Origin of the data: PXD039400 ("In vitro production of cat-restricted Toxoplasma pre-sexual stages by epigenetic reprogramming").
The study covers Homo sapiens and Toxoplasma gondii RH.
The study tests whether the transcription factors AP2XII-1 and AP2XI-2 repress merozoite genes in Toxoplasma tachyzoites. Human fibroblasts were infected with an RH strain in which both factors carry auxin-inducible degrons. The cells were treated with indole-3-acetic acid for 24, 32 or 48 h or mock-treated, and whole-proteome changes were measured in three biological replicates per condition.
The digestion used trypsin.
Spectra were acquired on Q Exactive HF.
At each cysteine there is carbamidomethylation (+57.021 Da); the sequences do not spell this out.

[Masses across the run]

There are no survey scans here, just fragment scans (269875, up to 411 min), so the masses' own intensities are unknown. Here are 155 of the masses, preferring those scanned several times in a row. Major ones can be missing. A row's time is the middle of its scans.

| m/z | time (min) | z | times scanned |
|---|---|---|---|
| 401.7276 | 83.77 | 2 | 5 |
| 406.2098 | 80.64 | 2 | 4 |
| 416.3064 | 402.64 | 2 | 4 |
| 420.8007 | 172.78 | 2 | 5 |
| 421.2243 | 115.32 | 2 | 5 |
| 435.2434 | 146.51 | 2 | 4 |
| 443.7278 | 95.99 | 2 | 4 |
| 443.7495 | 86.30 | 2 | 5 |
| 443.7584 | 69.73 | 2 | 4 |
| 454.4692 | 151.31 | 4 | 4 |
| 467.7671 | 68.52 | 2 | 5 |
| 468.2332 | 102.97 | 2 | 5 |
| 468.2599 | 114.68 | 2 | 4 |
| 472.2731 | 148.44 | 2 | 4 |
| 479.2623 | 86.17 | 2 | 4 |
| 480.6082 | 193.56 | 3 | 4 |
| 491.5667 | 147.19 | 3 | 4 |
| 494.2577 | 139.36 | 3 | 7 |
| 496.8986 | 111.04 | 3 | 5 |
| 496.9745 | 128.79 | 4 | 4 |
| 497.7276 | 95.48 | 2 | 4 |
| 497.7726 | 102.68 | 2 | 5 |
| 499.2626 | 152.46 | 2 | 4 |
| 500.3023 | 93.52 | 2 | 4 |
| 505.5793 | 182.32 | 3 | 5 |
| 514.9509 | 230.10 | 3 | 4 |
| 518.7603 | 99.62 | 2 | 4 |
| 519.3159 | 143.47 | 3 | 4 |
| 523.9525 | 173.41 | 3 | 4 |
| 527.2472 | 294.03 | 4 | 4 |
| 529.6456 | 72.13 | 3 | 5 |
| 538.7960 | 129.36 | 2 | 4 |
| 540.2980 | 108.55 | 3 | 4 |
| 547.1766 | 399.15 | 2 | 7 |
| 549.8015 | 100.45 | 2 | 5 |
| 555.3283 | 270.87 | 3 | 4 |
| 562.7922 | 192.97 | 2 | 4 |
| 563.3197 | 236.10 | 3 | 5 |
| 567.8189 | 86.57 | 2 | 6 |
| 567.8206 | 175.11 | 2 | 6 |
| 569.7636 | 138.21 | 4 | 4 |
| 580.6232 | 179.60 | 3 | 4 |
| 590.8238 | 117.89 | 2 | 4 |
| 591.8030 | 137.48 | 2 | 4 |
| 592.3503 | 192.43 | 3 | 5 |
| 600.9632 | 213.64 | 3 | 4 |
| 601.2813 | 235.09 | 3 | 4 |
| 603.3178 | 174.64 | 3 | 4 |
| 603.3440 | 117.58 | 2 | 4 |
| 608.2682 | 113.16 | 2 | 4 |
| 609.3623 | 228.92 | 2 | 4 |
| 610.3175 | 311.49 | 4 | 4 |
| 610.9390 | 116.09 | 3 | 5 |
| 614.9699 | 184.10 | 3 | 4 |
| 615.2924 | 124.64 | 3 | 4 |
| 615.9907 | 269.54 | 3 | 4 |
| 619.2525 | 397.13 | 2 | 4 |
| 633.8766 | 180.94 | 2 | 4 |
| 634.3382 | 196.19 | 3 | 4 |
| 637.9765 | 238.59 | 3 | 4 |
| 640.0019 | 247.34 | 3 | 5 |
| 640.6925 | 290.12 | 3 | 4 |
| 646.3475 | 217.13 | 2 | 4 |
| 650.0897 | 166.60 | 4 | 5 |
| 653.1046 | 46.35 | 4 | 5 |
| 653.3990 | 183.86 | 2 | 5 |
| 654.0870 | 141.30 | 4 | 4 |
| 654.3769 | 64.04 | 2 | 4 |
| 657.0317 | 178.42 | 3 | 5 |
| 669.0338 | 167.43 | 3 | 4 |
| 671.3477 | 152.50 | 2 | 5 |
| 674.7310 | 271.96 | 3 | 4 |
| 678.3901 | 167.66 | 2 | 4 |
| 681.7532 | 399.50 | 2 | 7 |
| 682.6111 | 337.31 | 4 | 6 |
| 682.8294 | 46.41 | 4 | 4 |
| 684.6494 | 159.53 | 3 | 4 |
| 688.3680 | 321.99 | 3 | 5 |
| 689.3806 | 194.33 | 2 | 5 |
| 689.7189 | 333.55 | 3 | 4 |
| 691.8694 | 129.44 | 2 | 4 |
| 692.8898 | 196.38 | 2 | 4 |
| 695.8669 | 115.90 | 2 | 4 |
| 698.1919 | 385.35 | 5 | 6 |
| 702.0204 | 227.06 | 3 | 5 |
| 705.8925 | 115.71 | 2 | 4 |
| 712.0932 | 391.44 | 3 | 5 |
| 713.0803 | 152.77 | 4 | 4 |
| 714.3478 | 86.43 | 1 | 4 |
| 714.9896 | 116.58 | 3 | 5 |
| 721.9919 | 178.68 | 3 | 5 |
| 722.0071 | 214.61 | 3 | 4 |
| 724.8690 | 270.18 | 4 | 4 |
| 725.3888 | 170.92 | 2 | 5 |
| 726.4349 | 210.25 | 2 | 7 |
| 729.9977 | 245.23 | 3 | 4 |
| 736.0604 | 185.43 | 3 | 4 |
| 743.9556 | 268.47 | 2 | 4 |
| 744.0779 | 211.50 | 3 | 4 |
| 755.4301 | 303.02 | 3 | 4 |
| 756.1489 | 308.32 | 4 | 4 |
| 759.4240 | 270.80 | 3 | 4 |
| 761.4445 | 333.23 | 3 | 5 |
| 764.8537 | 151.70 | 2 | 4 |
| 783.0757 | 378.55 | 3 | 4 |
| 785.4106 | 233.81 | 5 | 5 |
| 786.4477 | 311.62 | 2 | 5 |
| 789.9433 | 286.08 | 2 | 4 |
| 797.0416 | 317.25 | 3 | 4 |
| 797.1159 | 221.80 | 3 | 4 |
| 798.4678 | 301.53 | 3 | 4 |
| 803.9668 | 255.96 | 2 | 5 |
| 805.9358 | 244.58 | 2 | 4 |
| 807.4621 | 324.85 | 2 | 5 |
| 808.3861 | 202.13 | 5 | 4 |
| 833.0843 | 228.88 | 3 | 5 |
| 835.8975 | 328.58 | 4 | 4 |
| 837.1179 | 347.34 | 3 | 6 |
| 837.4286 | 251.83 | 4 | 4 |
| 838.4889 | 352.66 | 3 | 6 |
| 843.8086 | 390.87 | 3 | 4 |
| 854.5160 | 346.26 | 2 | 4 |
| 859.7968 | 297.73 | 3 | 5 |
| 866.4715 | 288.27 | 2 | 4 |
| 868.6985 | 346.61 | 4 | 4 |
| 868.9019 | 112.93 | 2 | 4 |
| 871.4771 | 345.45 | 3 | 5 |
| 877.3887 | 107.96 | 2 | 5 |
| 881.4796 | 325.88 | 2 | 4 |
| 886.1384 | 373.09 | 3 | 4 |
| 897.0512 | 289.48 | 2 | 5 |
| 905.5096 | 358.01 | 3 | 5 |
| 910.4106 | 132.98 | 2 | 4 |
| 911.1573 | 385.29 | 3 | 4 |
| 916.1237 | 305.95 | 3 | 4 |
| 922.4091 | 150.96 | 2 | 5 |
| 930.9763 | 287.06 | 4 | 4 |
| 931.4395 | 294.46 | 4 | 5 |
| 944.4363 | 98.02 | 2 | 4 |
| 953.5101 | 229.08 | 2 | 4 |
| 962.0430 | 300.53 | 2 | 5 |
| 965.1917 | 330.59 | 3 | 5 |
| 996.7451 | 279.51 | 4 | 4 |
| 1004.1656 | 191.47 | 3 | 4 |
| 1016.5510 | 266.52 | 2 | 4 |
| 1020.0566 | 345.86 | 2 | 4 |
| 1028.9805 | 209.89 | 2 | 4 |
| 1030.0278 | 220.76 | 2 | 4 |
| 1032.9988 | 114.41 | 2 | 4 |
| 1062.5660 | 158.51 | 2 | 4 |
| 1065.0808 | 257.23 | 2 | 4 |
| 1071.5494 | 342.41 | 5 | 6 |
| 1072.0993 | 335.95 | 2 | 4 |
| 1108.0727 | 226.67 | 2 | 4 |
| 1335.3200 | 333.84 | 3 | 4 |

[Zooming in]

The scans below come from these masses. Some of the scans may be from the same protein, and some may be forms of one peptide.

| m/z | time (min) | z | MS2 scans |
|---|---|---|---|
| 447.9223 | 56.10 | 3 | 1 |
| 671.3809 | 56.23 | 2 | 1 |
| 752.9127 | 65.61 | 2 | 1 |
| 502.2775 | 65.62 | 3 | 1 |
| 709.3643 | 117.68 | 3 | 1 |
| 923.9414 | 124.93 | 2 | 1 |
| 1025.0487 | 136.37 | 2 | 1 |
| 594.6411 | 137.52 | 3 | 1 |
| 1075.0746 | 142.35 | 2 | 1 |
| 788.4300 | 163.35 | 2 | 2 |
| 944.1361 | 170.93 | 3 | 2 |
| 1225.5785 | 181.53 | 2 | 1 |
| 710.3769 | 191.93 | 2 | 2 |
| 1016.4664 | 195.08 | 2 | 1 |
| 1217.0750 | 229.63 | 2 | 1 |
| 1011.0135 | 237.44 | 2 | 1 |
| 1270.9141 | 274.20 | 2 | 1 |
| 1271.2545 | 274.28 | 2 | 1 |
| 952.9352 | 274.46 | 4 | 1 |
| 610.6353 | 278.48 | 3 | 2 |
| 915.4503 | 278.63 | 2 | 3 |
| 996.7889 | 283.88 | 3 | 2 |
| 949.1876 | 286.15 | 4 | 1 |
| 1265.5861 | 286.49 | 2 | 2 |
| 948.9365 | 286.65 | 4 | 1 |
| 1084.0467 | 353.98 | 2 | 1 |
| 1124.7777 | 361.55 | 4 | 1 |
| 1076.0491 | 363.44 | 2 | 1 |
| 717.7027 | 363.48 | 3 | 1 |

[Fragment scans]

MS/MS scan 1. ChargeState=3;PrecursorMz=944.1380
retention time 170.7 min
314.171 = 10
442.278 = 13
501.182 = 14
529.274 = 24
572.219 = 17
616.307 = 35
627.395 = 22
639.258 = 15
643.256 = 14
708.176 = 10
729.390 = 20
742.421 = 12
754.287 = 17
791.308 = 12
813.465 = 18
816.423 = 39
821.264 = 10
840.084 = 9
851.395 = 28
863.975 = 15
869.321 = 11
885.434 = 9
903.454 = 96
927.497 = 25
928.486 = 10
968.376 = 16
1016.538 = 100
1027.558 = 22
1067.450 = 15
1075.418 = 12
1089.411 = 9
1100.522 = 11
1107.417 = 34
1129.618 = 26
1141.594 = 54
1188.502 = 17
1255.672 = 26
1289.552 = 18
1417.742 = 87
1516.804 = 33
Interpretation: LEAVTIDNKSEEENEILSSLSPEQR
Reliability: 90%
Source protein: Nucleosome assembly protein (Nap) protein (TGVEG_244105, V4ZCJ4, Toxoplasma gondii)
Assigned peaks: 314.171 [b3]; 529.274 [y4]; 616.307 [y5]; 729.390 [y6]; 816.423 [y7]; 851.395 [b15++]; 903.454 [y8]; 1016.538 [y9]; 1129.618 [y10]
Likely co-fragmented peptide: GSGDPSSSSSSGNPLVYLDVDANGKPLGR, charge 3, m/z 945.12; its peaks: 442.278 [y4]; 627.395 [y6]; 927.497 [y9]; 1107.417 [b13]; 1141.594 [y11]; 1417.742 [y13]

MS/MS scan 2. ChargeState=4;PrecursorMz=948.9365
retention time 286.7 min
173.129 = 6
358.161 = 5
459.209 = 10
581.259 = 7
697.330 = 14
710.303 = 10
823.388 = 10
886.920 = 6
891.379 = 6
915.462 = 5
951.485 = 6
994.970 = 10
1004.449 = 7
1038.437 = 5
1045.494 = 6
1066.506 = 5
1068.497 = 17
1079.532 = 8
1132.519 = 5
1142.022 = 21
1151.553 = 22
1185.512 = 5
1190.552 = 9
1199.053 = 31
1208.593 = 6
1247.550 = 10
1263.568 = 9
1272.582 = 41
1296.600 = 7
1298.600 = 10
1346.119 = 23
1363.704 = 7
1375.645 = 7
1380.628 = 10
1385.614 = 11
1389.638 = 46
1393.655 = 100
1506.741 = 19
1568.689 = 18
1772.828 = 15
Interpretation: TVEEVVDNESFFNFFTDHEIPSEEKIETMSDK
Reliability: 99%
Source protein: Nucleosome assembly protein (Nap) protein (TGVEG_244105, V4ZCJ4, Toxoplasma gondii)
Assigned peaks: 173.129 [a2]; 358.161 [int. VEE]; 459.209 [b4]; 581.259 [y5]; 697.330 [y12++]; 710.303 [y6]; 823.388 [y7]; 886.920 [y15++]; 951.485 [y8]; 994.970 [y17++]; 1068.497 [y18++]; 1142.022 [y19++]; 1190.552 [y20-NH3++]; 1199.053 [y20++]; 1263.568 [y21-H2O++]; 1272.582 [y21++]; 1296.600 [y11]; 1346.119 [y22++]; 1375.645 [y12-H2O]; 1380.628 [y23-H2O++]; 1389.638 [y23++]; 1393.655 [y12]; 1506.741 [y13]; 1568.689 [y26++]; 1772.828 [y15]

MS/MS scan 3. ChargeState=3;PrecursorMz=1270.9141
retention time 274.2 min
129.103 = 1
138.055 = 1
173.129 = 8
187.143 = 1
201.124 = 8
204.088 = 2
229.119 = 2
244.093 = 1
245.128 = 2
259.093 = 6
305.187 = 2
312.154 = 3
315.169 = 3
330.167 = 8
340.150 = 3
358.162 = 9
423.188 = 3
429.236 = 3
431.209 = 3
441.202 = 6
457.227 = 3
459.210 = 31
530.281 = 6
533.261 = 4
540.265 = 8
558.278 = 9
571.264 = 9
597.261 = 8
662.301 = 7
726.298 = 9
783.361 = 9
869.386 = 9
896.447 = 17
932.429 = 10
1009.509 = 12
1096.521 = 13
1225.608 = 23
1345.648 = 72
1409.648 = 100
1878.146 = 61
Interpretation: TVEEVVDNESFFNFFTDHEIPSEEKIETM[+15.9949]SDK selected as M+2
Reliability: 80%
Runners-up: TVEEVVDN[+0.9840]ESFFNFFTDHEIPSEEKIETM[+15.9949]SDK selected as M+1, probability 5%
Source protein: Nucleosome assembly protein (Nap) protein (TGVEG_244105, V4ZCJ4, Toxoplasma gondii)
Assigned peaks (best match): 129.103 [y1-H2O]; 173.129 [a2]; 201.124 [b2]; 229.119 [int. VE]; 244.093 [int. NE]; 259.093 [int. EE]; 312.154 [b3-H2O]; 330.167 [b3]; 340.150 [int. VEE-H2O]; 358.162 [int. VEE]; 441.202 [b4-H2O]; 457.227 [int. VEEV]; 459.210 [b4]; 530.281 [a5]; 533.261 [y5-CH4SO]; 540.265 [b5-H2O]; 558.278 [b5]; 597.261 [y5]; 662.301 [y6-CH4SO]; 726.298 [y6]; 869.386 [b8-NH3]; 1096.521 [y9]; 1345.648 [y12-CH4SO]; 1409.648 [y12]

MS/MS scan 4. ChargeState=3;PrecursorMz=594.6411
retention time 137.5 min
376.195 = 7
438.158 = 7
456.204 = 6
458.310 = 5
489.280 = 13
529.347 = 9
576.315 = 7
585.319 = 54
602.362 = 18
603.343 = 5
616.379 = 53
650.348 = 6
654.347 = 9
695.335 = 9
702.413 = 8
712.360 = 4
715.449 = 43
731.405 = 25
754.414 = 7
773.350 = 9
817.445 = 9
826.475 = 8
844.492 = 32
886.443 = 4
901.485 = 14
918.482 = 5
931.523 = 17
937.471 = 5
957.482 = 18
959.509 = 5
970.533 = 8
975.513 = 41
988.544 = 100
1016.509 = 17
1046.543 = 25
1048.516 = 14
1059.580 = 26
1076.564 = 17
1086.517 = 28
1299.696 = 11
Interpretation: DGAPAAPGVSDIELISNR
Reliability: 90%
Source protein: Nucleosome assembly protein (Nap) protein (TGVEG_244105, V4ZCJ4, Toxoplasma gondii)
Assigned peaks: 376.195 [y3]; 489.280 [y4]; 602.362 [y5]; 650.348 [y12++]; 731.405 [y6]; 826.475 [y7-H2O]; 844.492 [y7]; 959.509 [y8]; 1046.543 [y9]; 1299.696 [y12]

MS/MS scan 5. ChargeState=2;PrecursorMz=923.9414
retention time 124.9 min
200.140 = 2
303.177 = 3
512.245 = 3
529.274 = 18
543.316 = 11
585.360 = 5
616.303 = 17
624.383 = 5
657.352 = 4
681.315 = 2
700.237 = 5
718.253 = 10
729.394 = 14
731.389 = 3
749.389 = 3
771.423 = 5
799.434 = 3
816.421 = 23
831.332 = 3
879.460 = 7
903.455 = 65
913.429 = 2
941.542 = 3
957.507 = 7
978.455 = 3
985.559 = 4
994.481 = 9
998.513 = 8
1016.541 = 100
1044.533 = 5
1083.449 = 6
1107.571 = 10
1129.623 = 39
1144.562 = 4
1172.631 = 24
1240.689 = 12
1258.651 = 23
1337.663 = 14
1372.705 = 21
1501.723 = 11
Against scan 1, this peptide measures about 983.52 Da lighter. The peaks in common include scan 1's y4, y5, y6, y7, y8, y9 and y10.
Interpretation: SEEENEILSSLSPEQR
Reliability: 99%
Source protein: Nucleosome assembly protein (Nap) protein (TGVEG_244105, V4ZCJ4, Toxoplasma gondii)
Assigned peaks: 303.177 [y2]; 512.245 [y4-NH3]; 529.274 [y4]; 616.303 [y5]; 700.237 [b6-H2O]; 718.253 [b6]; 729.394 [y6]; 816.421 [y7]; 831.332 [b7]; 903.455 [y8]; 998.513 [y9-H2O]; 1016.541 [y9]; 1129.623 [y10]; 1258.651 [y11]; 1372.705 [y12]

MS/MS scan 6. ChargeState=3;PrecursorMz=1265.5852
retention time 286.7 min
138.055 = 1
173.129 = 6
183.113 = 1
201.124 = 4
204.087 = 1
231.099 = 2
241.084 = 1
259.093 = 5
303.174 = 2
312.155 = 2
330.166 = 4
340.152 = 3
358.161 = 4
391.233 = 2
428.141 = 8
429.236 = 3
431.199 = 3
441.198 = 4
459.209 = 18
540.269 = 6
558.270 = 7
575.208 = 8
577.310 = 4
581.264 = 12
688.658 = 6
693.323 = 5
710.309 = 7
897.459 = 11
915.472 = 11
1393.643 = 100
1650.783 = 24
Interpretation: TVEEVVDNESFFNFFTDHEIPSEEKIETMSDK selected as M+2
Reliability: 55%
Source protein: Nucleosome assembly protein (Nap) protein (TGVEG_244105, V4ZCJ4, Toxoplasma gondii), if the peptide is right
Assigned peaks: 173.129 [a2]; 183.113 [b2-H2O]; 201.124 [b2]; 231.099 [int. ET]; 241.084 [int. EE-H2O]; 259.093 [int. EE]; 312.155 [b3-H2O]; 330.166 [b3]; 340.152 [int. VEE-H2O]; 358.161 [int. VEE]; 441.198 [b4-H2O]; 459.209 [b4]; 540.269 [b5-H2O]; 558.270 [b5]; 581.264 [y5]; 710.309 [y6]; 1393.643 [y12]

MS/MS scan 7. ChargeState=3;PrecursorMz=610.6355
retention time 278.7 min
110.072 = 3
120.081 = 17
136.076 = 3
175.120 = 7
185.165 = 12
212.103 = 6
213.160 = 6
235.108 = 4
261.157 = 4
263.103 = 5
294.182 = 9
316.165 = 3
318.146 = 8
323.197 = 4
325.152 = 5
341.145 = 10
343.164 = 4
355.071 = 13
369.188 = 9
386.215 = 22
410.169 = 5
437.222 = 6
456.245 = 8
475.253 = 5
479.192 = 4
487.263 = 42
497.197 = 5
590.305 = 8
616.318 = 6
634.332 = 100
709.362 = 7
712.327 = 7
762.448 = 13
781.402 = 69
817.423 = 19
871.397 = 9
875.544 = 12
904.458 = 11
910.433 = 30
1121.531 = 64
Interpretation: LVFDFSPNEFFTPNR
Reliability: 99%
Source protein: Nucleosome assembly protein (Nap) protein (TGVEG_244105, V4ZCJ4, Toxoplasma gondii)
Assigned peaks: 120.081 [immonium F]; 175.120 [y1]; 185.165 [a2]; 212.103 [int. PN]; 213.160 [b2]; 235.108 [int. FS]; 263.103 [int. FD]; 341.145 [int. PNE]; 369.188 [y3-NH3]; 386.215 [y3]; 410.169 [int. FDF]; 475.253 [b4]; 487.263 [y4]; 616.318 [y5-H2O]; 634.332 [y5]; 709.362 [b6]; 781.402 [y6]; 910.433 [y7]; 1121.531 [y9]

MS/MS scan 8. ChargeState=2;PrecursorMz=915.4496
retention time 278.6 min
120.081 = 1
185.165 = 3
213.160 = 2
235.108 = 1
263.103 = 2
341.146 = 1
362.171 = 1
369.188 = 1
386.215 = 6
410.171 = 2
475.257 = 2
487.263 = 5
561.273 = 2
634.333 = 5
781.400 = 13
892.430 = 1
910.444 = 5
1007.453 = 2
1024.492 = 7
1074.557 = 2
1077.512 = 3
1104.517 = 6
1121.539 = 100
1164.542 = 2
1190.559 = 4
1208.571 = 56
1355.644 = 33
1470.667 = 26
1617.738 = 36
The same neutral mass as scan 7, in a different charge state and at about the same time. Recurring here: scan 7's b2, b4, y3, y4, y5, y6, y7 and y9.
Interpretation: LVFDFSPNEFFTPNR
Reliability: 99%
Source protein: Nucleosome assembly protein (Nap) protein (TGVEG_244105, V4ZCJ4, Toxoplasma gondii)
Assigned peaks: 120.081 [immonium F]; 185.165 [a2]; 213.160 [b2]; 235.108 [int. FS]; 263.103 [int. FD]; 341.146 [int. PNE]; 362.171 [int. VFD]; 369.188 [y3-NH3]; 386.215 [y3]; 410.171 [int. FDF]; 475.257 [b4]; 487.263 [y4]; 561.273 [y9++]; 634.333 [y5]; 781.400 [y6]; 892.430 [y7-H2O]; 910.444 [y7]; 1007.453 [y8-NH3]; 1024.492 [y8]; 1104.517 [y9-NH3]; 1121.539 [y9]; 1190.559 [y10-H2O]; 1208.571 [y10]; 1355.644 [y11]; 1470.667 [y12]; 1617.738 [y13]

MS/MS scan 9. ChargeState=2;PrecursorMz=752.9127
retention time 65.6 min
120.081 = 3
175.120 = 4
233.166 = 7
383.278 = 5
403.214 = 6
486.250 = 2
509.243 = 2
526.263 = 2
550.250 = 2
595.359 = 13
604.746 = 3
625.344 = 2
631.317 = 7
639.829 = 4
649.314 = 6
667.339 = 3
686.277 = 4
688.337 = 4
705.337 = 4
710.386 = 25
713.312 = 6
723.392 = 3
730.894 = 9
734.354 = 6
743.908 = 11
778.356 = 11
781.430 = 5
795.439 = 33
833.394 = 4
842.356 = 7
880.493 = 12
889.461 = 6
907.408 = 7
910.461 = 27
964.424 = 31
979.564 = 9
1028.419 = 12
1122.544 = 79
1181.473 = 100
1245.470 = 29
Interpretation: LLRPDDAVVSTYR
Reliability: 99%
Source protein: Pyruvate dehydrogenase E1 component subunit alpha (BN1205_006220, B9QC91, Toxoplasma gondii)
Assigned peaks: 175.120 [y1]; 383.278 [b3]; 509.243 [y4-NH3]; 526.263 [y4]; 595.359 [b5]; 631.317 [y11-NH3++]; 639.829 [y11++]; 710.386 [b6]; 743.908 [precursor-H2O++]; 781.430 [b7]; 795.439 [y7]; 880.493 [b8]; 910.461 [y8]; 979.564 [b9]; 1122.544 [y10]
Likely co-fragmented peptide: FIGCGEEYM[+15.9949]PMR, charge 2, m/z 753.32; its peaks: 403.214 [y3]; 550.250 [y4]; 713.312 [y5]; 842.356 [y6]; 1028.419 [y8]; 1245.470 [y10]

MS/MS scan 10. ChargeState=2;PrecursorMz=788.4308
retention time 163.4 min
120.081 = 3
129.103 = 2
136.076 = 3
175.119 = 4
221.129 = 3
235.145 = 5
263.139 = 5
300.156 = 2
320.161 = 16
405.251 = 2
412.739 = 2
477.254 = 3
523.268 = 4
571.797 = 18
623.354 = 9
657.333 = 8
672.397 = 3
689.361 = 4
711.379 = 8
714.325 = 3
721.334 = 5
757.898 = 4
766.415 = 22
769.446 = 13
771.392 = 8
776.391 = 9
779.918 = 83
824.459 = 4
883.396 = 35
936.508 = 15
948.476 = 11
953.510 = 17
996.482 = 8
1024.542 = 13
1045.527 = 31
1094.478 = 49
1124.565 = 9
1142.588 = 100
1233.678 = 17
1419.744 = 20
Interpretation: RGEGPTLIEALTYR
Reliability: 99%
Source protein: Pyruvate dehydrogenase E1 component subunit alpha (BN1205_006220, B9QC91, Toxoplasma gondii)
Assigned peaks: 136.076 [immonium Y]; 175.119 [y1]; 412.739 [b8++]; 477.254 [b9++]; 623.354 [y5]; 711.379 [b7]; 779.918 [precursor-NH3++]; 824.459 [b8]; 953.510 [b9]; 1024.542 [b10]; 1233.678 [y11]; 1419.744 [y13]
Likely co-fragmented peptide: VYGLPPTASWQDLK, charge 2, m/z 787.92; its peaks: 263.139 [b2]; 320.161 [b3]; 689.361 [y5]; 776.391 [y6]; 948.476 [y8]; 1045.527 [y9]; 1142.588 [y10]

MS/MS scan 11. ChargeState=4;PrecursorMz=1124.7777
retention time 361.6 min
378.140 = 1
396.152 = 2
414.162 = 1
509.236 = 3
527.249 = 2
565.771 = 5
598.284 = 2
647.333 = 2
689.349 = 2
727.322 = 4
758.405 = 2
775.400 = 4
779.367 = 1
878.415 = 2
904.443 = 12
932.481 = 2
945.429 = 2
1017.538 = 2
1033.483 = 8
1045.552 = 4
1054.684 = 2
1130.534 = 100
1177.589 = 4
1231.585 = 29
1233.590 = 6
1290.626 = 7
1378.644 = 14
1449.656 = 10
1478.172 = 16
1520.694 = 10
Interpretation: [-17.0265]-QNSTLAELVEEHDAPILEHLENISCEYFTPEEQTELER
Reliability: 90%
Source protein: Nucleosome assembly protein (Nap) protein (TGVEG_244105, V4ZCJ4, Toxoplasma gondii)
Assigned peaks: 396.152 [b4-H2O]; 414.162 [b4]; 509.236 [b5-H2O]; 527.249 [b5]; 565.771 [y9++]; 598.284 [b6]; 647.333 [y5]; 727.322 [b7]; 775.400 [y6]; 904.443 [y7]; 1033.483 [y8]; 1130.534 [y9]; 1231.585 [y10]; 1233.590 [b22++]; 1378.644 [y11]; 1449.656 [b13]; 1478.172 [b26++]; 1520.694 [b14]

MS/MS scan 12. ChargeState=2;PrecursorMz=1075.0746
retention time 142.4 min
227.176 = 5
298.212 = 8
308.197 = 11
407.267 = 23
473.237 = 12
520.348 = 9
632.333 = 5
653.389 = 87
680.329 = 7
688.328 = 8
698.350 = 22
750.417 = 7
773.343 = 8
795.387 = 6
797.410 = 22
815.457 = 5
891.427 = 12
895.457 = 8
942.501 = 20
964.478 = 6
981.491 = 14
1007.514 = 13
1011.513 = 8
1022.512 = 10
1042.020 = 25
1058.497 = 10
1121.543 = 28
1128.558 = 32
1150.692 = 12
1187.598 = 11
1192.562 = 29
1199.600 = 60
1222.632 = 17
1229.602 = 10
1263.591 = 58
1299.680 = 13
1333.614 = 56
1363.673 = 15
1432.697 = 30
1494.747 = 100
Interpretation: AGDKTPQPSVLQSANPPIVID selected as M+2
Reliability: 85%
Source protein: Pyruvate dehydrogenase E1 component subunit alpha (BN1205_006220, B9QC91, Toxoplasma gondii)
Assigned peaks: 308.197 [int. PPI]; 473.237 [b5]; 520.348 [int. PPIVI]; 653.389 [y6]; 680.329 [b7-H2O]; 698.350 [b7]; 750.417 [y7-NH3]; 795.387 [b8]; 942.501 [b19-NH3++]; 964.478 [b10-NH3]; 981.491 [b10]; 1222.632 [b12]; 1363.673 [b14-NH3]; 1494.747 [b15]

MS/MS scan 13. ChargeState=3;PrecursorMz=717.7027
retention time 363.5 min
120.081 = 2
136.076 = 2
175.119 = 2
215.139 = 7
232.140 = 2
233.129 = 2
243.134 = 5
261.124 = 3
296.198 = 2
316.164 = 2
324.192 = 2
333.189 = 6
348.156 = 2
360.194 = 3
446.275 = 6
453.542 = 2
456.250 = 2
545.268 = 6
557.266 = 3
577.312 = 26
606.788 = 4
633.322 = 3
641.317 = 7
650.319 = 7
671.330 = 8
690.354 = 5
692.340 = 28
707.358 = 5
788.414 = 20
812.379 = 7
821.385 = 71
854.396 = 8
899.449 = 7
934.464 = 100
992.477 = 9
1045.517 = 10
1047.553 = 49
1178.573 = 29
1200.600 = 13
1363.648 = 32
Interpretation: ELVSPYVGQMLLEDMLTGR
Reliability: 99%
Source protein: Pyruvate dehydrogenase E1 component subunit alpha (BN1205_006220, B9QC91, Toxoplasma gondii)
Assigned peaks: 136.076 [immonium Y]; 175.119 [y1]; 215.139 [a2]; 232.140 [y2]; 233.129 [int. PY-CO]; 243.134 [b2]; 261.124 [int. PY]; 316.164 [y3-NH3]; 324.192 [b3-H2O]; 333.189 [y3]; 348.156 [int. SPY]; 360.194 [int. PYV]; 446.275 [y4]; 545.268 [int. PYVGQ]; 577.312 [y5]; 671.330 [b6-H2O]; 692.340 [y6]; 788.414 [b7]; 821.385 [y7]; 934.464 [y8]; 1047.553 [y9]; 1200.600 [b11-NH3]

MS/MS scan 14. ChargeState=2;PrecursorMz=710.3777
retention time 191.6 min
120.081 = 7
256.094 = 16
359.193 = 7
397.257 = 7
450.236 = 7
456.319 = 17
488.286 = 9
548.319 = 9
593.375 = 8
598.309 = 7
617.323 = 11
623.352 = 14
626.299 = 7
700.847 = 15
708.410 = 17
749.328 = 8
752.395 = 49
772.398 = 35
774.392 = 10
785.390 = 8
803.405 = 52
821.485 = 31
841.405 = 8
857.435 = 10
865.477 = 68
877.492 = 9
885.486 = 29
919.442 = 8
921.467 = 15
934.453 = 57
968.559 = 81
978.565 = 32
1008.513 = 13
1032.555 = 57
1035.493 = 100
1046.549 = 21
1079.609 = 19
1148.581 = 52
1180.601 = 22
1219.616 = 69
Interpretation: GEGPTLIEALTYR
Reliability: 90%
Source protein: Pyruvate dehydrogenase E1 component subunit alpha (BN1205_006220, B9QC91, Toxoplasma gondii)
Assigned peaks: 623.352 [y5]; 752.395 [y6]; 865.477 [y7]; 978.565 [y8]; 1079.609 [y9]

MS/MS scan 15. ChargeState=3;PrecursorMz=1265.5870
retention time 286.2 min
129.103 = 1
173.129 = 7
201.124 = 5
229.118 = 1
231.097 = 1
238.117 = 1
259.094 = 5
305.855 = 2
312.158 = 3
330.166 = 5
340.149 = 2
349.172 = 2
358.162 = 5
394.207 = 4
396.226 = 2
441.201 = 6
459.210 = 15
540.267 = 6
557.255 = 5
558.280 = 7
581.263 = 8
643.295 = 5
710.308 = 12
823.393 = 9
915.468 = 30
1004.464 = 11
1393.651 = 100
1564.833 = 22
Interpretation: TVEEVVDNESFFNFFTDHEIPSEEKIETMSDK selected as M+2
Reliability: 80%
Source protein: Nucleosome assembly protein (Nap) protein (TGVEG_244105, V4ZCJ4, Toxoplasma gondii), if the peptide is right
Assigned peaks: 129.103 [y1-H2O]; 173.129 [a2]; 201.124 [b2]; 229.118 [int. VE]; 231.097 [int. ET]; 259.094 [int. EE]; 312.158 [b3-H2O]; 330.166 [b3]; 340.149 [int. VEE-H2O]; 349.172 [y3]; 358.162 [int. VEE]; 441.201 [b4-H2O]; 459.210 [b4]; 540.267 [b5-H2O]; 558.280 [b5]; 581.263 [y5]; 710.308 [y6]; 823.393 [y7]; 1393.651 [y12]

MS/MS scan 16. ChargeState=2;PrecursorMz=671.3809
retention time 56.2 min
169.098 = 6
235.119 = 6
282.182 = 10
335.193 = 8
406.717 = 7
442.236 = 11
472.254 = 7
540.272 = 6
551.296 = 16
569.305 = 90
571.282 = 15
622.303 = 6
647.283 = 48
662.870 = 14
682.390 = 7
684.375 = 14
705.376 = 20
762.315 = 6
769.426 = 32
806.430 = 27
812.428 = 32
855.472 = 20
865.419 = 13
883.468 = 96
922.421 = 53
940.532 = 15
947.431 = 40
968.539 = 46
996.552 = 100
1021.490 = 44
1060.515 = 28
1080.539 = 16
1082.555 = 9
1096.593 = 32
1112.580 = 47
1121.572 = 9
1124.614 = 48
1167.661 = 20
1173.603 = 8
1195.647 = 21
Interpretation: RAVEDLQALQAK
Reliability: 99%
Source protein: Nucleosome assembly protein (Nap) protein (TGVEG_244105, V4ZCJ4, Toxoplasma gondii)
Assigned peaks: 406.717 [b7++]; 442.236 [b8++]; 571.282 [b5]; 662.870 [precursor-NH3++]; 684.375 [b6]; 812.428 [b7]; 855.472 [a8]; 883.468 [b8]; 996.552 [b9]; 1096.593 [y10-H2O]; 1124.614 [b10]; 1195.647 [b11]
Likely co-fragmented peptide: GAVDGGLSIPHSTK, charge 2, m/z 669.86; its peaks: 335.193 [y3]; 472.254 [y4]; 569.305 [y5]; 682.390 [y6]; 769.426 [y7]

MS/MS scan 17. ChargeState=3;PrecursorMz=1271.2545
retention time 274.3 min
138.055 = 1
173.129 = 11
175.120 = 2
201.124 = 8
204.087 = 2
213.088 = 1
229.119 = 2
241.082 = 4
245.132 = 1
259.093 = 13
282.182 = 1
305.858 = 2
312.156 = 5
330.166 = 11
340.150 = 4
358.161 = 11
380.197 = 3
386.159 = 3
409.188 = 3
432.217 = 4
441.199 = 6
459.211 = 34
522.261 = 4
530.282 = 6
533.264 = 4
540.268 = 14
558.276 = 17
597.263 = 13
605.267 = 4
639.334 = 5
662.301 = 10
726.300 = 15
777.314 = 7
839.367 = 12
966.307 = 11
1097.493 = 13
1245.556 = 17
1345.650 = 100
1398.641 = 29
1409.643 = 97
Interpretation: TVEEVVDNESFFNFFTDHEIPSEEKIETM[+15.9949]SDK selected as M+3
Reliability: 80%
Source protein: Nucleosome assembly protein (Nap) protein (TGVEG_244105, V4ZCJ4, Toxoplasma gondii), if the peptide is right
Assigned peaks: 173.129 [a2]; 201.124 [b2]; 229.119 [int. VE]; 241.082 [int. EE-H2O]; 259.093 [int. EE]; 312.156 [b3-H2O]; 330.166 [b3]; 340.150 [int. VEE-H2O]; 358.161 [int. VEE]; 409.188 [int. FFN]; 441.199 [b4-H2O]; 459.211 [b4]; 530.282 [a5]; 540.268 [b5-H2O]; 558.276 [b5]; 597.263 [y5]; 639.334 [b6-H2O]; 662.301 [y6-CH4SO]; 726.300 [y6]; 839.367 [y7]; 1345.650 [y12-CH4SO]; 1409.643 [y12]

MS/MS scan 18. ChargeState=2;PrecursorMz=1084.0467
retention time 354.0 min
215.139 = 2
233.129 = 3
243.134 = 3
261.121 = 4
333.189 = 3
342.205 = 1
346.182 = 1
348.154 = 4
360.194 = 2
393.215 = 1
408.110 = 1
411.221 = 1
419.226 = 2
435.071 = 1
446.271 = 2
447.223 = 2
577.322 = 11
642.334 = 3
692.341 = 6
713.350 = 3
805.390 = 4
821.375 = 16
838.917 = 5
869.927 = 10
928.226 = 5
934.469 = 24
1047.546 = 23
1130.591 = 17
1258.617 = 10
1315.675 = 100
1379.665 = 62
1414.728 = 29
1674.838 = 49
Compared with scan 13, this peptide measures about 15.99 Da heavier. Shared peaks include scan 13's b2, y3, y4, y5, y6, y7, y8 and y9.
Interpretation: ELVSPYVGQM[+15.9949]LLEDMLTGR
Reliability: 99%
Source protein: Pyruvate dehydrogenase E1 component subunit alpha (BN1205_006220, B9QC91, Toxoplasma gondii)
Assigned peaks: 215.139 [a2]; 233.129 [int. PY-CO]; 243.134 [b2]; 261.121 [int. PY]; 333.189 [y3]; 342.205 [b3]; 346.182 [int. MLT]; 348.154 [int. SPY]; 360.194 [int. PYV]; 411.221 [b4-H2O]; 446.271 [y4]; 447.223 [int. VSPY]; 577.322 [y5]; 692.341 [y6]; 821.375 [y7]; 869.927 [y15++]; 934.469 [y8]; 1047.546 [y9]; 1130.591 [y10-CH4SO]; 1315.675 [y12-CH4SO]; 1379.665 [y12]; 1414.728 [y13-CH4SO]

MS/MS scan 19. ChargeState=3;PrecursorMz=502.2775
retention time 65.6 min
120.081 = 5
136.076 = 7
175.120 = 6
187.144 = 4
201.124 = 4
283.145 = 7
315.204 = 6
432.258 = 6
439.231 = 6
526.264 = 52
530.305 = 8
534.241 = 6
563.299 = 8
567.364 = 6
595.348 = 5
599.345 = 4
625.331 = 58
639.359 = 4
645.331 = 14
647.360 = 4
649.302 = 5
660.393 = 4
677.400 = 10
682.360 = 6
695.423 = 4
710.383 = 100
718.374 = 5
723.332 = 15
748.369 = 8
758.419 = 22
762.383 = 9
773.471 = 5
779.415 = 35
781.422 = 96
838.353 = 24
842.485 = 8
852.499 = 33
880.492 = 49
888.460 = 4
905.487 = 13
Same neutral mass as scan 9, in a different charge state and at about the same time. The peaks in common include scan 9's b6, b7, b8, y1 and y4.
Interpretation: LLRPDDAVVSTYR
Reliability: 99%
Source protein: Pyruvate dehydrogenase E1 component subunit alpha (BN1205_006220, B9QC91, Toxoplasma gondii)
Assigned peaks: 136.076 [immonium Y]; 175.120 [y1]; 439.231 [y3]; 526.264 [y4]; 625.331 [y5]; 710.383 [b6]; 781.422 [b7]; 852.499 [a8]; 880.492 [b8]

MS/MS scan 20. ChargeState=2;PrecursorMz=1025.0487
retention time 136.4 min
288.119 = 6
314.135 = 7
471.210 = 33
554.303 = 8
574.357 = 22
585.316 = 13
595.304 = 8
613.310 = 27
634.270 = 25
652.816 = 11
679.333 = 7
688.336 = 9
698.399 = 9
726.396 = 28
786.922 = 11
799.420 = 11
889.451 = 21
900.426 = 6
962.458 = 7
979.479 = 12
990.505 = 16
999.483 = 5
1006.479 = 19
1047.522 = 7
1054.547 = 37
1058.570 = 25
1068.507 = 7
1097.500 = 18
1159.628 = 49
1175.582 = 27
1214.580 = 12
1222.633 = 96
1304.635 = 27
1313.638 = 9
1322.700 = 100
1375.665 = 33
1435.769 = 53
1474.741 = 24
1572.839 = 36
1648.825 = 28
Interpretation: TAGFVHLYTGQEAVSAGVIK selected as M+1
Reliability: 99%
Source protein: Pyruvate dehydrogenase E1 component subunit alpha (BN1205_006220, B9QC91, Toxoplasma gondii)
Assigned peaks: 574.357 [y6]; 585.316 [a6]; 595.304 [b6-H2O]; 613.310 [b6]; 652.816 [b12++]; 679.333 [b13-H2O++]; 688.336 [b13++]; 698.399 [a7]; 726.396 [b7]; 786.922 [y15++]; 889.451 [b8]; 990.505 [b9]; 1047.522 [b10]; 1058.570 [y11]; 1159.628 [y12]; 1175.582 [b11]; 1304.635 [b12]; 1322.700 [y13]; 1375.665 [b13]; 1435.769 [y14]; 1474.741 [b14]; 1572.839 [y15]

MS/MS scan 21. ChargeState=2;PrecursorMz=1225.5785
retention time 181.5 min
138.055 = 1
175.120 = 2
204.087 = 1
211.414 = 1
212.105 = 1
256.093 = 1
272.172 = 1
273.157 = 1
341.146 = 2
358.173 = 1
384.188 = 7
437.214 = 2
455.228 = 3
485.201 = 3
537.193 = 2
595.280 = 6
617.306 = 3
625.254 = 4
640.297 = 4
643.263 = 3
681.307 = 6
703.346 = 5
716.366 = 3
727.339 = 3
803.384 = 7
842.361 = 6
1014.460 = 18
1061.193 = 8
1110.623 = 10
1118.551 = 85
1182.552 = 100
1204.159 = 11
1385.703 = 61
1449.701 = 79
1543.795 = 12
Interpretation: DSANPSAQAGTPAVPAFWM[+15.9949]NCLK selected as M+1
Reliability: 90%
Source protein: Nucleosome assembly protein (Nap) protein (TGVEG_244105, V4ZCJ4, Toxoplasma gondii)
Assigned peaks: 212.105 [int. NP]; 256.093 [b3-H2O]; 358.173 [int. SAQA]; 384.188 [int. PSAQ]; 455.228 [int. PSAQA]; 485.201 [b5]; 617.306 [y5-CH4SO]; 625.254 [b7-H2O]; 643.263 [b7]; 681.307 [y5]; 803.384 [y6-CH4SO]; 842.361 [b9]; 1014.460 [y7]; 1118.551 [y9-CH4SO]; 1182.552 [y9]; 1385.703 [y12-CH4SO]; 1449.701 [y12]

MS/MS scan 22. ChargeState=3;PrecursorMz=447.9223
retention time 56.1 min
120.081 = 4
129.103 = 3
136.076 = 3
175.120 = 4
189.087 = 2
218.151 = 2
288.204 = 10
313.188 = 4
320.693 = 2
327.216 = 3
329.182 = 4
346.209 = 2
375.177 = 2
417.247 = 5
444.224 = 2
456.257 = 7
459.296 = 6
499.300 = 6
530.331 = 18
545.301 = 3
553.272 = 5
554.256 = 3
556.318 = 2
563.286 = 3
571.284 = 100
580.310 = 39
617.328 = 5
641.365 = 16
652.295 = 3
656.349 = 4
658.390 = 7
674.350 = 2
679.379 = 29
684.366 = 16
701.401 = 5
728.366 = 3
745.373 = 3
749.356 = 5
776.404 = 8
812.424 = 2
The same neutral mass as scan 16, at another charge and at about the same time. Shared peaks include scan 16's b5, b6 and b7.
Interpretation: RAVEDLQALQAK
Reliability: 99%
Source protein: Nucleosome assembly protein (Nap) protein (TGVEG_244105, V4ZCJ4, Toxoplasma gondii)
Assigned peaks: 129.103 [y1-H2O]; 218.151 [y2]; 313.188 [int. LQA]; 327.216 [b3]; 329.182 [y3-NH3]; 346.209 [y3]; 456.257 [b4]; 459.296 [y4]; 530.331 [y5]; 553.272 [b5-H2O]; 554.256 [b5-NH3]; 571.284 [b5]; 641.365 [y6-NH3]; 658.390 [y6]; 684.366 [b6]; 812.424 [b7]

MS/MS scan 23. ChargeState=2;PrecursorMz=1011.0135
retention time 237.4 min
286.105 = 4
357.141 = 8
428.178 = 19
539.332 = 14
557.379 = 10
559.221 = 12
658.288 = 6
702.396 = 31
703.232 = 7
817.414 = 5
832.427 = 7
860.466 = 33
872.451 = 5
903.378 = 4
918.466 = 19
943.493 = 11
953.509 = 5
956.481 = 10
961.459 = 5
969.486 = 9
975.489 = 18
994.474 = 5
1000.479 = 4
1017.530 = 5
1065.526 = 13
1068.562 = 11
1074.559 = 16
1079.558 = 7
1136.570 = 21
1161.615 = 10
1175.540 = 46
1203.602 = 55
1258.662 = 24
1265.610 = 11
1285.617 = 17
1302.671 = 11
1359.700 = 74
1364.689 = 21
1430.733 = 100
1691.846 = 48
Interpretation: AESFGVAGVEVDGMDVLAVR
Reliability: 90%
Source protein: Pyruvate dehydrogenase E1 component subunit alpha (BN1205_006220, B9QC91, Toxoplasma gondii)
Assigned peaks: 557.379 [y5]; 860.466 [y8]; 975.489 [y9]; 1074.559 [y10]; 1203.602 [y11]; 1302.671 [y12]; 1359.700 [y13]; 1430.733 [y14]

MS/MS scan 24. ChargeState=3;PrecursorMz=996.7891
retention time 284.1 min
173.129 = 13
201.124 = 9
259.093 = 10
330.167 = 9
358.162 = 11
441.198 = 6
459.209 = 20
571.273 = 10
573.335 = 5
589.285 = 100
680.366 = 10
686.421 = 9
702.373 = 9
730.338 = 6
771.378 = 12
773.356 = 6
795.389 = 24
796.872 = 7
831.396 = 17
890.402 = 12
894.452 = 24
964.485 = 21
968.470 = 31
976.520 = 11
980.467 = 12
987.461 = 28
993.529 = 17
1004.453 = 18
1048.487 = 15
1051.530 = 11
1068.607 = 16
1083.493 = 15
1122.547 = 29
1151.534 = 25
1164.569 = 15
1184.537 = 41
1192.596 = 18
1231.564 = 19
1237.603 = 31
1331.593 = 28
Against scan 2, the neutral mass is about 804.37 Da lighter. Shared peaks include that scan's b4. Shifted by that mass, divided by the ion's charge: that scan's y12 to 589.285 (y5 here), y13 to 702.373 (y6 here), y15 to 968.470 (y8 here), y20++ to 796.872 (y13++ here), y23++ to 987.461 (y16++ here).
Interpretation: TVEEVVDNESFFNFFTDHEIPSEEK
Reliability: 99%
Source protein: Nucleosome assembly protein (Nap) protein (TGVEG_244105, V4ZCJ4, Toxoplasma gondii)
Assigned peaks: 173.129 [a2]; 201.124 [b2]; 259.093 [int. EE]; 330.167 [b3]; 358.162 [int. VEE]; 441.198 [b4-H2O]; 459.209 [b4]; 571.273 [y5-H2O]; 589.285 [y5]; 702.373 [y6]; 796.872 [y13++]; 831.396 [y7]; 968.470 [y8]; 987.461 [y16++]; 1083.493 [y9]; 1184.537 [y10]; 1231.564 [b11-H2O]; 1331.593 [y11]

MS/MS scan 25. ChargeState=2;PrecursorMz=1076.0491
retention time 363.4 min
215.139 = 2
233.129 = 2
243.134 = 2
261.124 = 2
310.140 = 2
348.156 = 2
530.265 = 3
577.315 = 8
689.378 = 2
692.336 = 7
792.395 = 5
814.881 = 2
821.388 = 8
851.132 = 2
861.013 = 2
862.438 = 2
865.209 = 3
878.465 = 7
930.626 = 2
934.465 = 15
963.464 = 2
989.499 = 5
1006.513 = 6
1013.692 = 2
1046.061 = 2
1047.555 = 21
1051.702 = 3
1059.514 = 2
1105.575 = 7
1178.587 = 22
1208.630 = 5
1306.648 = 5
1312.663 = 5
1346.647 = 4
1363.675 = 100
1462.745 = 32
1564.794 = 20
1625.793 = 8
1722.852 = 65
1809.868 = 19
Same neutral mass as scan 13, at another charge and at about the same time. The peaks in common include that scan's b2, y5, y6, y7, y8 and y9.
Interpretation: ELVSPYVGQMLLEDMLTGR
Reliability: 99%
Source protein: Pyruvate dehydrogenase E1 component subunit alpha (BN1205_006220, B9QC91, Toxoplasma gondii)
Assigned peaks: 215.139 [a2]; 233.129 [int. PY-CO]; 243.134 [b2]; 261.124 [int. PY]; 348.156 [int. SPY]; 577.315 [y5]; 692.336 [y6]; 821.388 [y7]; 934.465 [y8]; 1047.555 [y9]; 1178.587 [y10]; 1306.648 [y11]; 1346.647 [y12-NH3]; 1363.675 [y12]; 1462.745 [y13]; 1625.793 [y14]; 1722.852 [y15]; 1809.868 [y16]

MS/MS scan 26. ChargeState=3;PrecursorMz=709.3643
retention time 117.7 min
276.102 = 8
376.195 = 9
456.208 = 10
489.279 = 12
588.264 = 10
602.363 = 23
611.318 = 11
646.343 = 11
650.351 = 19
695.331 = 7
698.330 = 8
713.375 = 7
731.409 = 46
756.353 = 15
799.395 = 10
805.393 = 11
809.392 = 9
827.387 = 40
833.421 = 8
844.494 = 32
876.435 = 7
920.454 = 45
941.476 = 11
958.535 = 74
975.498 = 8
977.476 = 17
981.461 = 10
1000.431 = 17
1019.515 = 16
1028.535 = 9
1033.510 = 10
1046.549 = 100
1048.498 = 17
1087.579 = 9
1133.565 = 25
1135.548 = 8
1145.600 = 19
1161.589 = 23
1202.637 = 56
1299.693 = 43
Relative to scan 4, the neutral mass is about 344.17 Da heavier. Recurring here: scan 4's y3, y4, y5, y6, y7, y9, y12 and y12++.
Interpretation: SEKDGAPAAPGVSDIELISNR
Reliability: 99%
Source protein: Nucleosome assembly protein (Nap) protein (TGVEG_244105, V4ZCJ4, Toxoplasma gondii)
Assigned peaks: 376.195 [y3]; 456.208 [int. PGVSD]; 489.279 [y4]; 588.264 [b6]; 602.363 [y5]; 650.351 [y12++]; 731.409 [y6]; 756.353 [b8]; 799.395 [a9]; 827.387 [b9]; 844.494 [y7]; 981.461 [b11]; 1028.535 [y9-H2O]; 1046.549 [y9]; 1202.637 [y11]; 1299.693 [y12]

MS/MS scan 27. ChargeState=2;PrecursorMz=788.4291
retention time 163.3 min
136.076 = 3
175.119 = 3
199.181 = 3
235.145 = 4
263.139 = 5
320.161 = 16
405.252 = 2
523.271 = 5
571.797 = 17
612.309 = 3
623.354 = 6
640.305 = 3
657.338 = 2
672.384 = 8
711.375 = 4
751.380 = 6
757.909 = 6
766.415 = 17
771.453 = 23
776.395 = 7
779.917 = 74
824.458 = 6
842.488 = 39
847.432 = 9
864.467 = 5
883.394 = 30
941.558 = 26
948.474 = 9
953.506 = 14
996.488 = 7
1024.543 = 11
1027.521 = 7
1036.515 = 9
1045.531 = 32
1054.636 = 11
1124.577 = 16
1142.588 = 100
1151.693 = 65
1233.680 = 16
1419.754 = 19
The same precursor as scan 10 and at about the same time. The peaks in common include that scan's b7, b8, b9, b10, y1, y5, y11 and y13.
Interpretation: RGEGPTLIEALTYR
Reliability: 99%
Source protein: Pyruvate dehydrogenase E1 component subunit alpha (BN1205_006220, B9QC91, Toxoplasma gondii)
Assigned peaks: 136.076 [immonium Y]; 175.119 [y1]; 623.354 [y5]; 711.375 [b7]; 779.917 [precursor-NH3++]; 824.458 [b8]; 953.506 [b9]; 1024.543 [b10]; 1233.680 [y11]; 1419.754 [y13]
Likely co-fragmented peptide: VYGLPPTASWQDLK, charge 2, m/z 787.92; its peaks: 263.139 [b2]; 320.161 [b3]; 776.395 [y6]; 847.432 [y7]; 948.474 [y8]; 1045.531 [y9]; 1142.588 [y10]

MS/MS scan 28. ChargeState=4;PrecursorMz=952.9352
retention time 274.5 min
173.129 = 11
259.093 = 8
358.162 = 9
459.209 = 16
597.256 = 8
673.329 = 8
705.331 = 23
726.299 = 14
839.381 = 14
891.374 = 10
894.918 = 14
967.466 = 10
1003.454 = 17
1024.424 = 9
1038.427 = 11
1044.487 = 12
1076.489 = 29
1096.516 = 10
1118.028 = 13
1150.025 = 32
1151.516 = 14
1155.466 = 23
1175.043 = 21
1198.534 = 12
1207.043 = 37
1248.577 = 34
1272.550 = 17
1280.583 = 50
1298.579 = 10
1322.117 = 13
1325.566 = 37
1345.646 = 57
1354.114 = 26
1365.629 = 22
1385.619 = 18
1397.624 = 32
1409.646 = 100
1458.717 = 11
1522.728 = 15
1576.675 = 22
Compared with scan 2, this peptide measures about 15.99 Da heavier. The peaks in common include scan 2's b4. Moved by the same mass: that scan's y5 to 597.256, y6 to 726.299, y7 to 839.381, y8 to 967.466, y12 to 1409.646.
Interpretation: TVEEVVDNESFFNFFTDHEIPSEEKIETM[+15.9949]SDK
Reliability: 99%
Source protein: Nucleosome assembly protein (Nap) protein (TGVEG_244105, V4ZCJ4, Toxoplasma gondii)
Assigned peaks: 173.129 [a2]; 259.093 [int. EE]; 358.162 [int. VEE]; 459.209 [b4]; 597.256 [y5]; 673.329 [y12-CH4SO++]; 705.331 [y12++]; 726.299 [y6]; 839.381 [y7]; 894.918 [y15++]; 967.466 [y8]; 1044.487 [y18-CH4SO++]; 1076.489 [y18++]; 1096.516 [y9]; 1118.028 [y19-CH4SO++]; 1150.025 [y19++]; 1175.043 [y20-CH4SO++]; 1198.534 [y20-NH3++]; 1207.043 [y20++]; 1248.577 [y21-CH4SO++]; 1280.583 [y21++]; 1322.117 [y22-CH4SO++]; 1345.646 [y12-CH4SO]; 1354.114 [y22++]; 1365.629 [y23-CH4SO++]; 1397.624 [y23++]; 1409.646 [y12]; 1522.728 [y13]; 1576.675 [y26++]

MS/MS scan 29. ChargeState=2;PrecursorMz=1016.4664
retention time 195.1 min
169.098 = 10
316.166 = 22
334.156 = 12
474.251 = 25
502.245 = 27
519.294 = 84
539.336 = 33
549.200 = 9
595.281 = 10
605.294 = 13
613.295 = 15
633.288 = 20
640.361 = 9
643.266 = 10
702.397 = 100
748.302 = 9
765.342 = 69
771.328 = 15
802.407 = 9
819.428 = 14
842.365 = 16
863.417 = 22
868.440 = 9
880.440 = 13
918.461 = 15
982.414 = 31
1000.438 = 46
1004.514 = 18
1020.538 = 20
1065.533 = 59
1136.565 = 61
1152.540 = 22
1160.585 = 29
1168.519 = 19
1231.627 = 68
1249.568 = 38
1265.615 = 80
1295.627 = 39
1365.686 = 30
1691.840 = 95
Interpretation: DSANPSAQAGTPAVPAFWMN
Reliability: 90%
Source protein: Nucleosome assembly protein (Nap) protein (TGVEG_244105, V4ZCJ4, Toxoplasma gondii)
Assigned peaks: 316.166 [int. PAF]; 502.245 [int. PAFW]; 633.288 [int. PAFWM]; 643.266 [b7]; 748.302 [y6-NH3]; 765.342 [y6]; 771.328 [b8]; 842.365 [b9]; 982.414 [b11-H2O]; 1000.438 [b11]; 1168.519 [b13]; 1249.568 [b14-H2O]

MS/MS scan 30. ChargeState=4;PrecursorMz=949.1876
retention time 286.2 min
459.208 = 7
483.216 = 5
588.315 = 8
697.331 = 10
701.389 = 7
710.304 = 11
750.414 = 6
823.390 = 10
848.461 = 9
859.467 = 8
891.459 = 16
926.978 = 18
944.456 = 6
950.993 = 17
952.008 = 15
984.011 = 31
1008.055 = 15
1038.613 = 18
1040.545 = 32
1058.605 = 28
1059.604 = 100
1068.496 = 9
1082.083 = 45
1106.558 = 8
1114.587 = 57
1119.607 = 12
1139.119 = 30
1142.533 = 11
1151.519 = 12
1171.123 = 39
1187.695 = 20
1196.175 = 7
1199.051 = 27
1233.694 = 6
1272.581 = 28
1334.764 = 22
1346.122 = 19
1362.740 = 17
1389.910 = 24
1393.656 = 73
Interpretation: TVEEVVDNESFFNFFTDHEIPSEEKIETMSDK selected as M+1
Reliability: 85%
Source protein: Nucleosome assembly protein (Nap) protein (TGVEG_244105, V4ZCJ4, Toxoplasma gondii)
Assigned peaks: 459.208 [b4]; 697.331 [y12++]; 710.304 [y6]; 823.390 [y7]; 1068.496 [y18++]; 1199.051 [y20++]; 1272.581 [y21++]; 1346.122 [y22++]; 1393.656 [y12]

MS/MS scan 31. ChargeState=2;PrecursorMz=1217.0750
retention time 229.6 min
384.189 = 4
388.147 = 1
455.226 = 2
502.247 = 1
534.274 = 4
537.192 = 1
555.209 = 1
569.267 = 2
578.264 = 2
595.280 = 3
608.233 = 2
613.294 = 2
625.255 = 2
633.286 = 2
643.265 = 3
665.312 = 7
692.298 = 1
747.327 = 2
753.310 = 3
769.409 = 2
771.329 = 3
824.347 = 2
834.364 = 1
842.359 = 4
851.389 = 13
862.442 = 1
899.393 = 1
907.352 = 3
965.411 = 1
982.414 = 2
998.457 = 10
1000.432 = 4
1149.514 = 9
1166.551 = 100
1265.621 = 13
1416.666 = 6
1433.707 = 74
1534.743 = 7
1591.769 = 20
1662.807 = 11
Compared with scan 29, the neutral mass is about 401.22 Da heavier. Shared peaks include that scan's b7, b8, b9 and b11. Shifted by that mass: that scan's y6 to 1166.551 (y9 here).
Interpretation: DSANPSAQAGTPAVPAFWMNCLK
Reliability: 99%
Source protein: Nucleosome assembly protein (Nap) protein (TGVEG_244105, V4ZCJ4, Toxoplasma gondii)
Assigned peaks: 384.189 [int. PSAQ]; 388.147 [b4]; 455.226 [int. PSAQA]; 502.247 [int. PAFW]; 534.274 [y4]; 555.209 [b6-NH3]; 625.255 [b7-H2O]; 633.286 [int. PAFWM]; 643.265 [b7]; 665.312 [y5]; 747.327 [int. PAFWMN]; 753.310 [b8-H2O]; 771.329 [b8]; 824.347 [b9-H2O]; 834.364 [y6-NH3]; 842.359 [b9]; 851.389 [y6]; 899.393 [b10]; 982.414 [b11-H2O]; 998.457 [y7]; 1000.432 [b11]; 1149.514 [y9-NH3]; 1166.551 [y9]; 1265.621 [y10]; 1416.666 [y12-NH3]; 1433.707 [y12]; 1534.743 [y13]; 1591.769 [y14]; 1662.807 [y15]

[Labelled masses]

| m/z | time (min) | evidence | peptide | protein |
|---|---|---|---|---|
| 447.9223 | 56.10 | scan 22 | RAVEDLQALQAK | Nucleosome assembly protein (Nap) protein (V4ZCJ4) |
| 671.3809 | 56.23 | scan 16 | RAVEDLQALQAK | Nucleosome assembly protein (Nap) protein (V4ZCJ4) |
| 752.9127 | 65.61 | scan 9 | LLRPDDAVVSTYR | Pyruvate dehydrogenase E1 component subunit alpha (B9QC91) |
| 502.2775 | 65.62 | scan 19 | LLRPDDAVVSTYR | Pyruvate dehydrogenase E1 component subunit alpha (B9QC91) |
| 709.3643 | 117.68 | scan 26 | SEKDGAPAAPGVSDIELISNR | Nucleosome assembly protein (Nap) protein (V4ZCJ4) |
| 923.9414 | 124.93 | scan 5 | SEEENEILSSLSPEQR | Nucleosome assembly protein (Nap) protein (V4ZCJ4) |
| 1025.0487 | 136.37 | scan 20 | TAGFVHLYTGQEAVSAGVIK selected as M+1 | Pyruvate dehydrogenase E1 component subunit alpha (B9QC91) |
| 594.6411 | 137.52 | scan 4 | DGAPAAPGVSDIELISNR | Nucleosome assembly protein (Nap) protein (V4ZCJ4) |
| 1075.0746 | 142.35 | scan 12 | AGDKTPQPSVLQSANPPIVID selected as M+2 | Pyruvate dehydrogenase E1 component subunit alpha (B9QC91) |
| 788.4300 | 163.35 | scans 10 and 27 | RGEGPTLIEALTYR | Pyruvate dehydrogenase E1 component subunit alpha (B9QC91) |
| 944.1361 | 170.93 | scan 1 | LEAVTIDNKSEEENEILSSLSPEQR | Nucleosome assembly protein (Nap) protein (V4ZCJ4) |
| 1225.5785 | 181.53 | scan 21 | DSANPSAQAGTPAVPAFWM[+15.9949]NCLK selected as M+1 | Nucleosome assembly protein (Nap) protein (V4ZCJ4) |
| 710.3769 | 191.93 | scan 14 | GEGPTLIEALTYR | Pyruvate dehydrogenase E1 component subunit alpha (B9QC91) |
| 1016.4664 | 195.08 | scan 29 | DSANPSAQAGTPAVPAFWMN | Nucleosome assembly protein (Nap) protein (V4ZCJ4) |
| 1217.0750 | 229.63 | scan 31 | DSANPSAQAGTPAVPAFWMNCLK | Nucleosome assembly protein (Nap) protein (V4ZCJ4) |
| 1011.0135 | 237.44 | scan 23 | AESFGVAGVEVDGMDVLAVR | Pyruvate dehydrogenase E1 component subunit alpha (B9QC91) |
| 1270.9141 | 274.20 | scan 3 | TVEEVVDNESFFNFFTDHEIPSEEKIETM[+15.9949]SDK selected as M+2 (uncertain) | Nucleosome assembly protein (Nap) protein (V4ZCJ4) |
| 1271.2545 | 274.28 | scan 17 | TVEEVVDNESFFNFFTDHEIPSEEKIETM[+15.9949]SDK selected as M+3 (uncertain) | Nucleosome assembly protein (Nap) protein (V4ZCJ4), if the peptide is right |
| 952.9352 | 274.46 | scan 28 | TVEEVVDNESFFNFFTDHEIPSEEKIETM[+15.9949]SDK | Nucleosome assembly protein (Nap) protein (V4ZCJ4) |
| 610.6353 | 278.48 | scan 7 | LVFDFSPNEFFTPNR | Nucleosome assembly protein (Nap) protein (V4ZCJ4) |
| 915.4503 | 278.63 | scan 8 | LVFDFSPNEFFTPNR | Nucleosome assembly protein (Nap) protein (V4ZCJ4) |
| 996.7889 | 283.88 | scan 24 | TVEEVVDNESFFNFFTDHEIPSEEK | Nucleosome assembly protein (Nap) protein (V4ZCJ4) |
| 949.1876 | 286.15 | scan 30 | TVEEVVDNESFFNFFTDHEIPSEEKIETMSDK selected as M+1 | Nucleosome assembly protein (Nap) protein (V4ZCJ4) |
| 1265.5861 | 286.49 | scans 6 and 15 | TVEEVVDNESFFNFFTDHEIPSEEKIETMSDK selected as M+2 (uncertain) | Nucleosome assembly protein (Nap) protein (V4ZCJ4), if the peptide is right |
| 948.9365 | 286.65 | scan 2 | TVEEVVDNESFFNFFTDHEIPSEEKIETMSDK | Nucleosome assembly protein (Nap) protein (V4ZCJ4) |
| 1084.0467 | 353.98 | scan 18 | ELVSPYVGQM[+15.9949]LLEDMLTGR | Pyruvate dehydrogenase E1 component subunit alpha (B9QC91) |
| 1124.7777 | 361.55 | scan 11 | [-17.0265]-QNSTLAELVEEHDAPILEHLENISCEYFTPEEQTELER | Nucleosome assembly protein (Nap) protein (V4ZCJ4) |
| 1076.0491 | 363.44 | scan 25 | ELVSPYVGQMLLEDMLTGR | Pyruvate dehydrogenase E1 component subunit alpha (B9QC91) |
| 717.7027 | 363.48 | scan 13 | ELVSPYVGQMLLEDMLTGR | Pyruvate dehydrogenase E1 component subunit alpha (B9QC91) |

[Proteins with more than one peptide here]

- Scans 1, 2, 3, 4, 5, 7, 8, 11, 16, 21, 22, 24, 26, 28, 29, 30 and 31: 11 peptides of Nucleosome assembly protein (Nap) protein (TGVEG_244105, V4ZCJ4, Toxoplasma gondii). These scans cover residues 265-322, 360-420, 439-453 and 506-537 of its 636 residues. Scans 6, 15 and 17 may belong here too.
- Scans 9, 10, 12, 13, 14, 18, 19, 20, 23, 25 and 27: 7 peptides of Pyruvate dehydrogenase E1 component subunit alpha (BN1205_006220, B9QC91, Toxoplasma gondii). These scans cover residues 251-269, 284-316, 455-474, 486-499 and 615-635 of its 635 residues.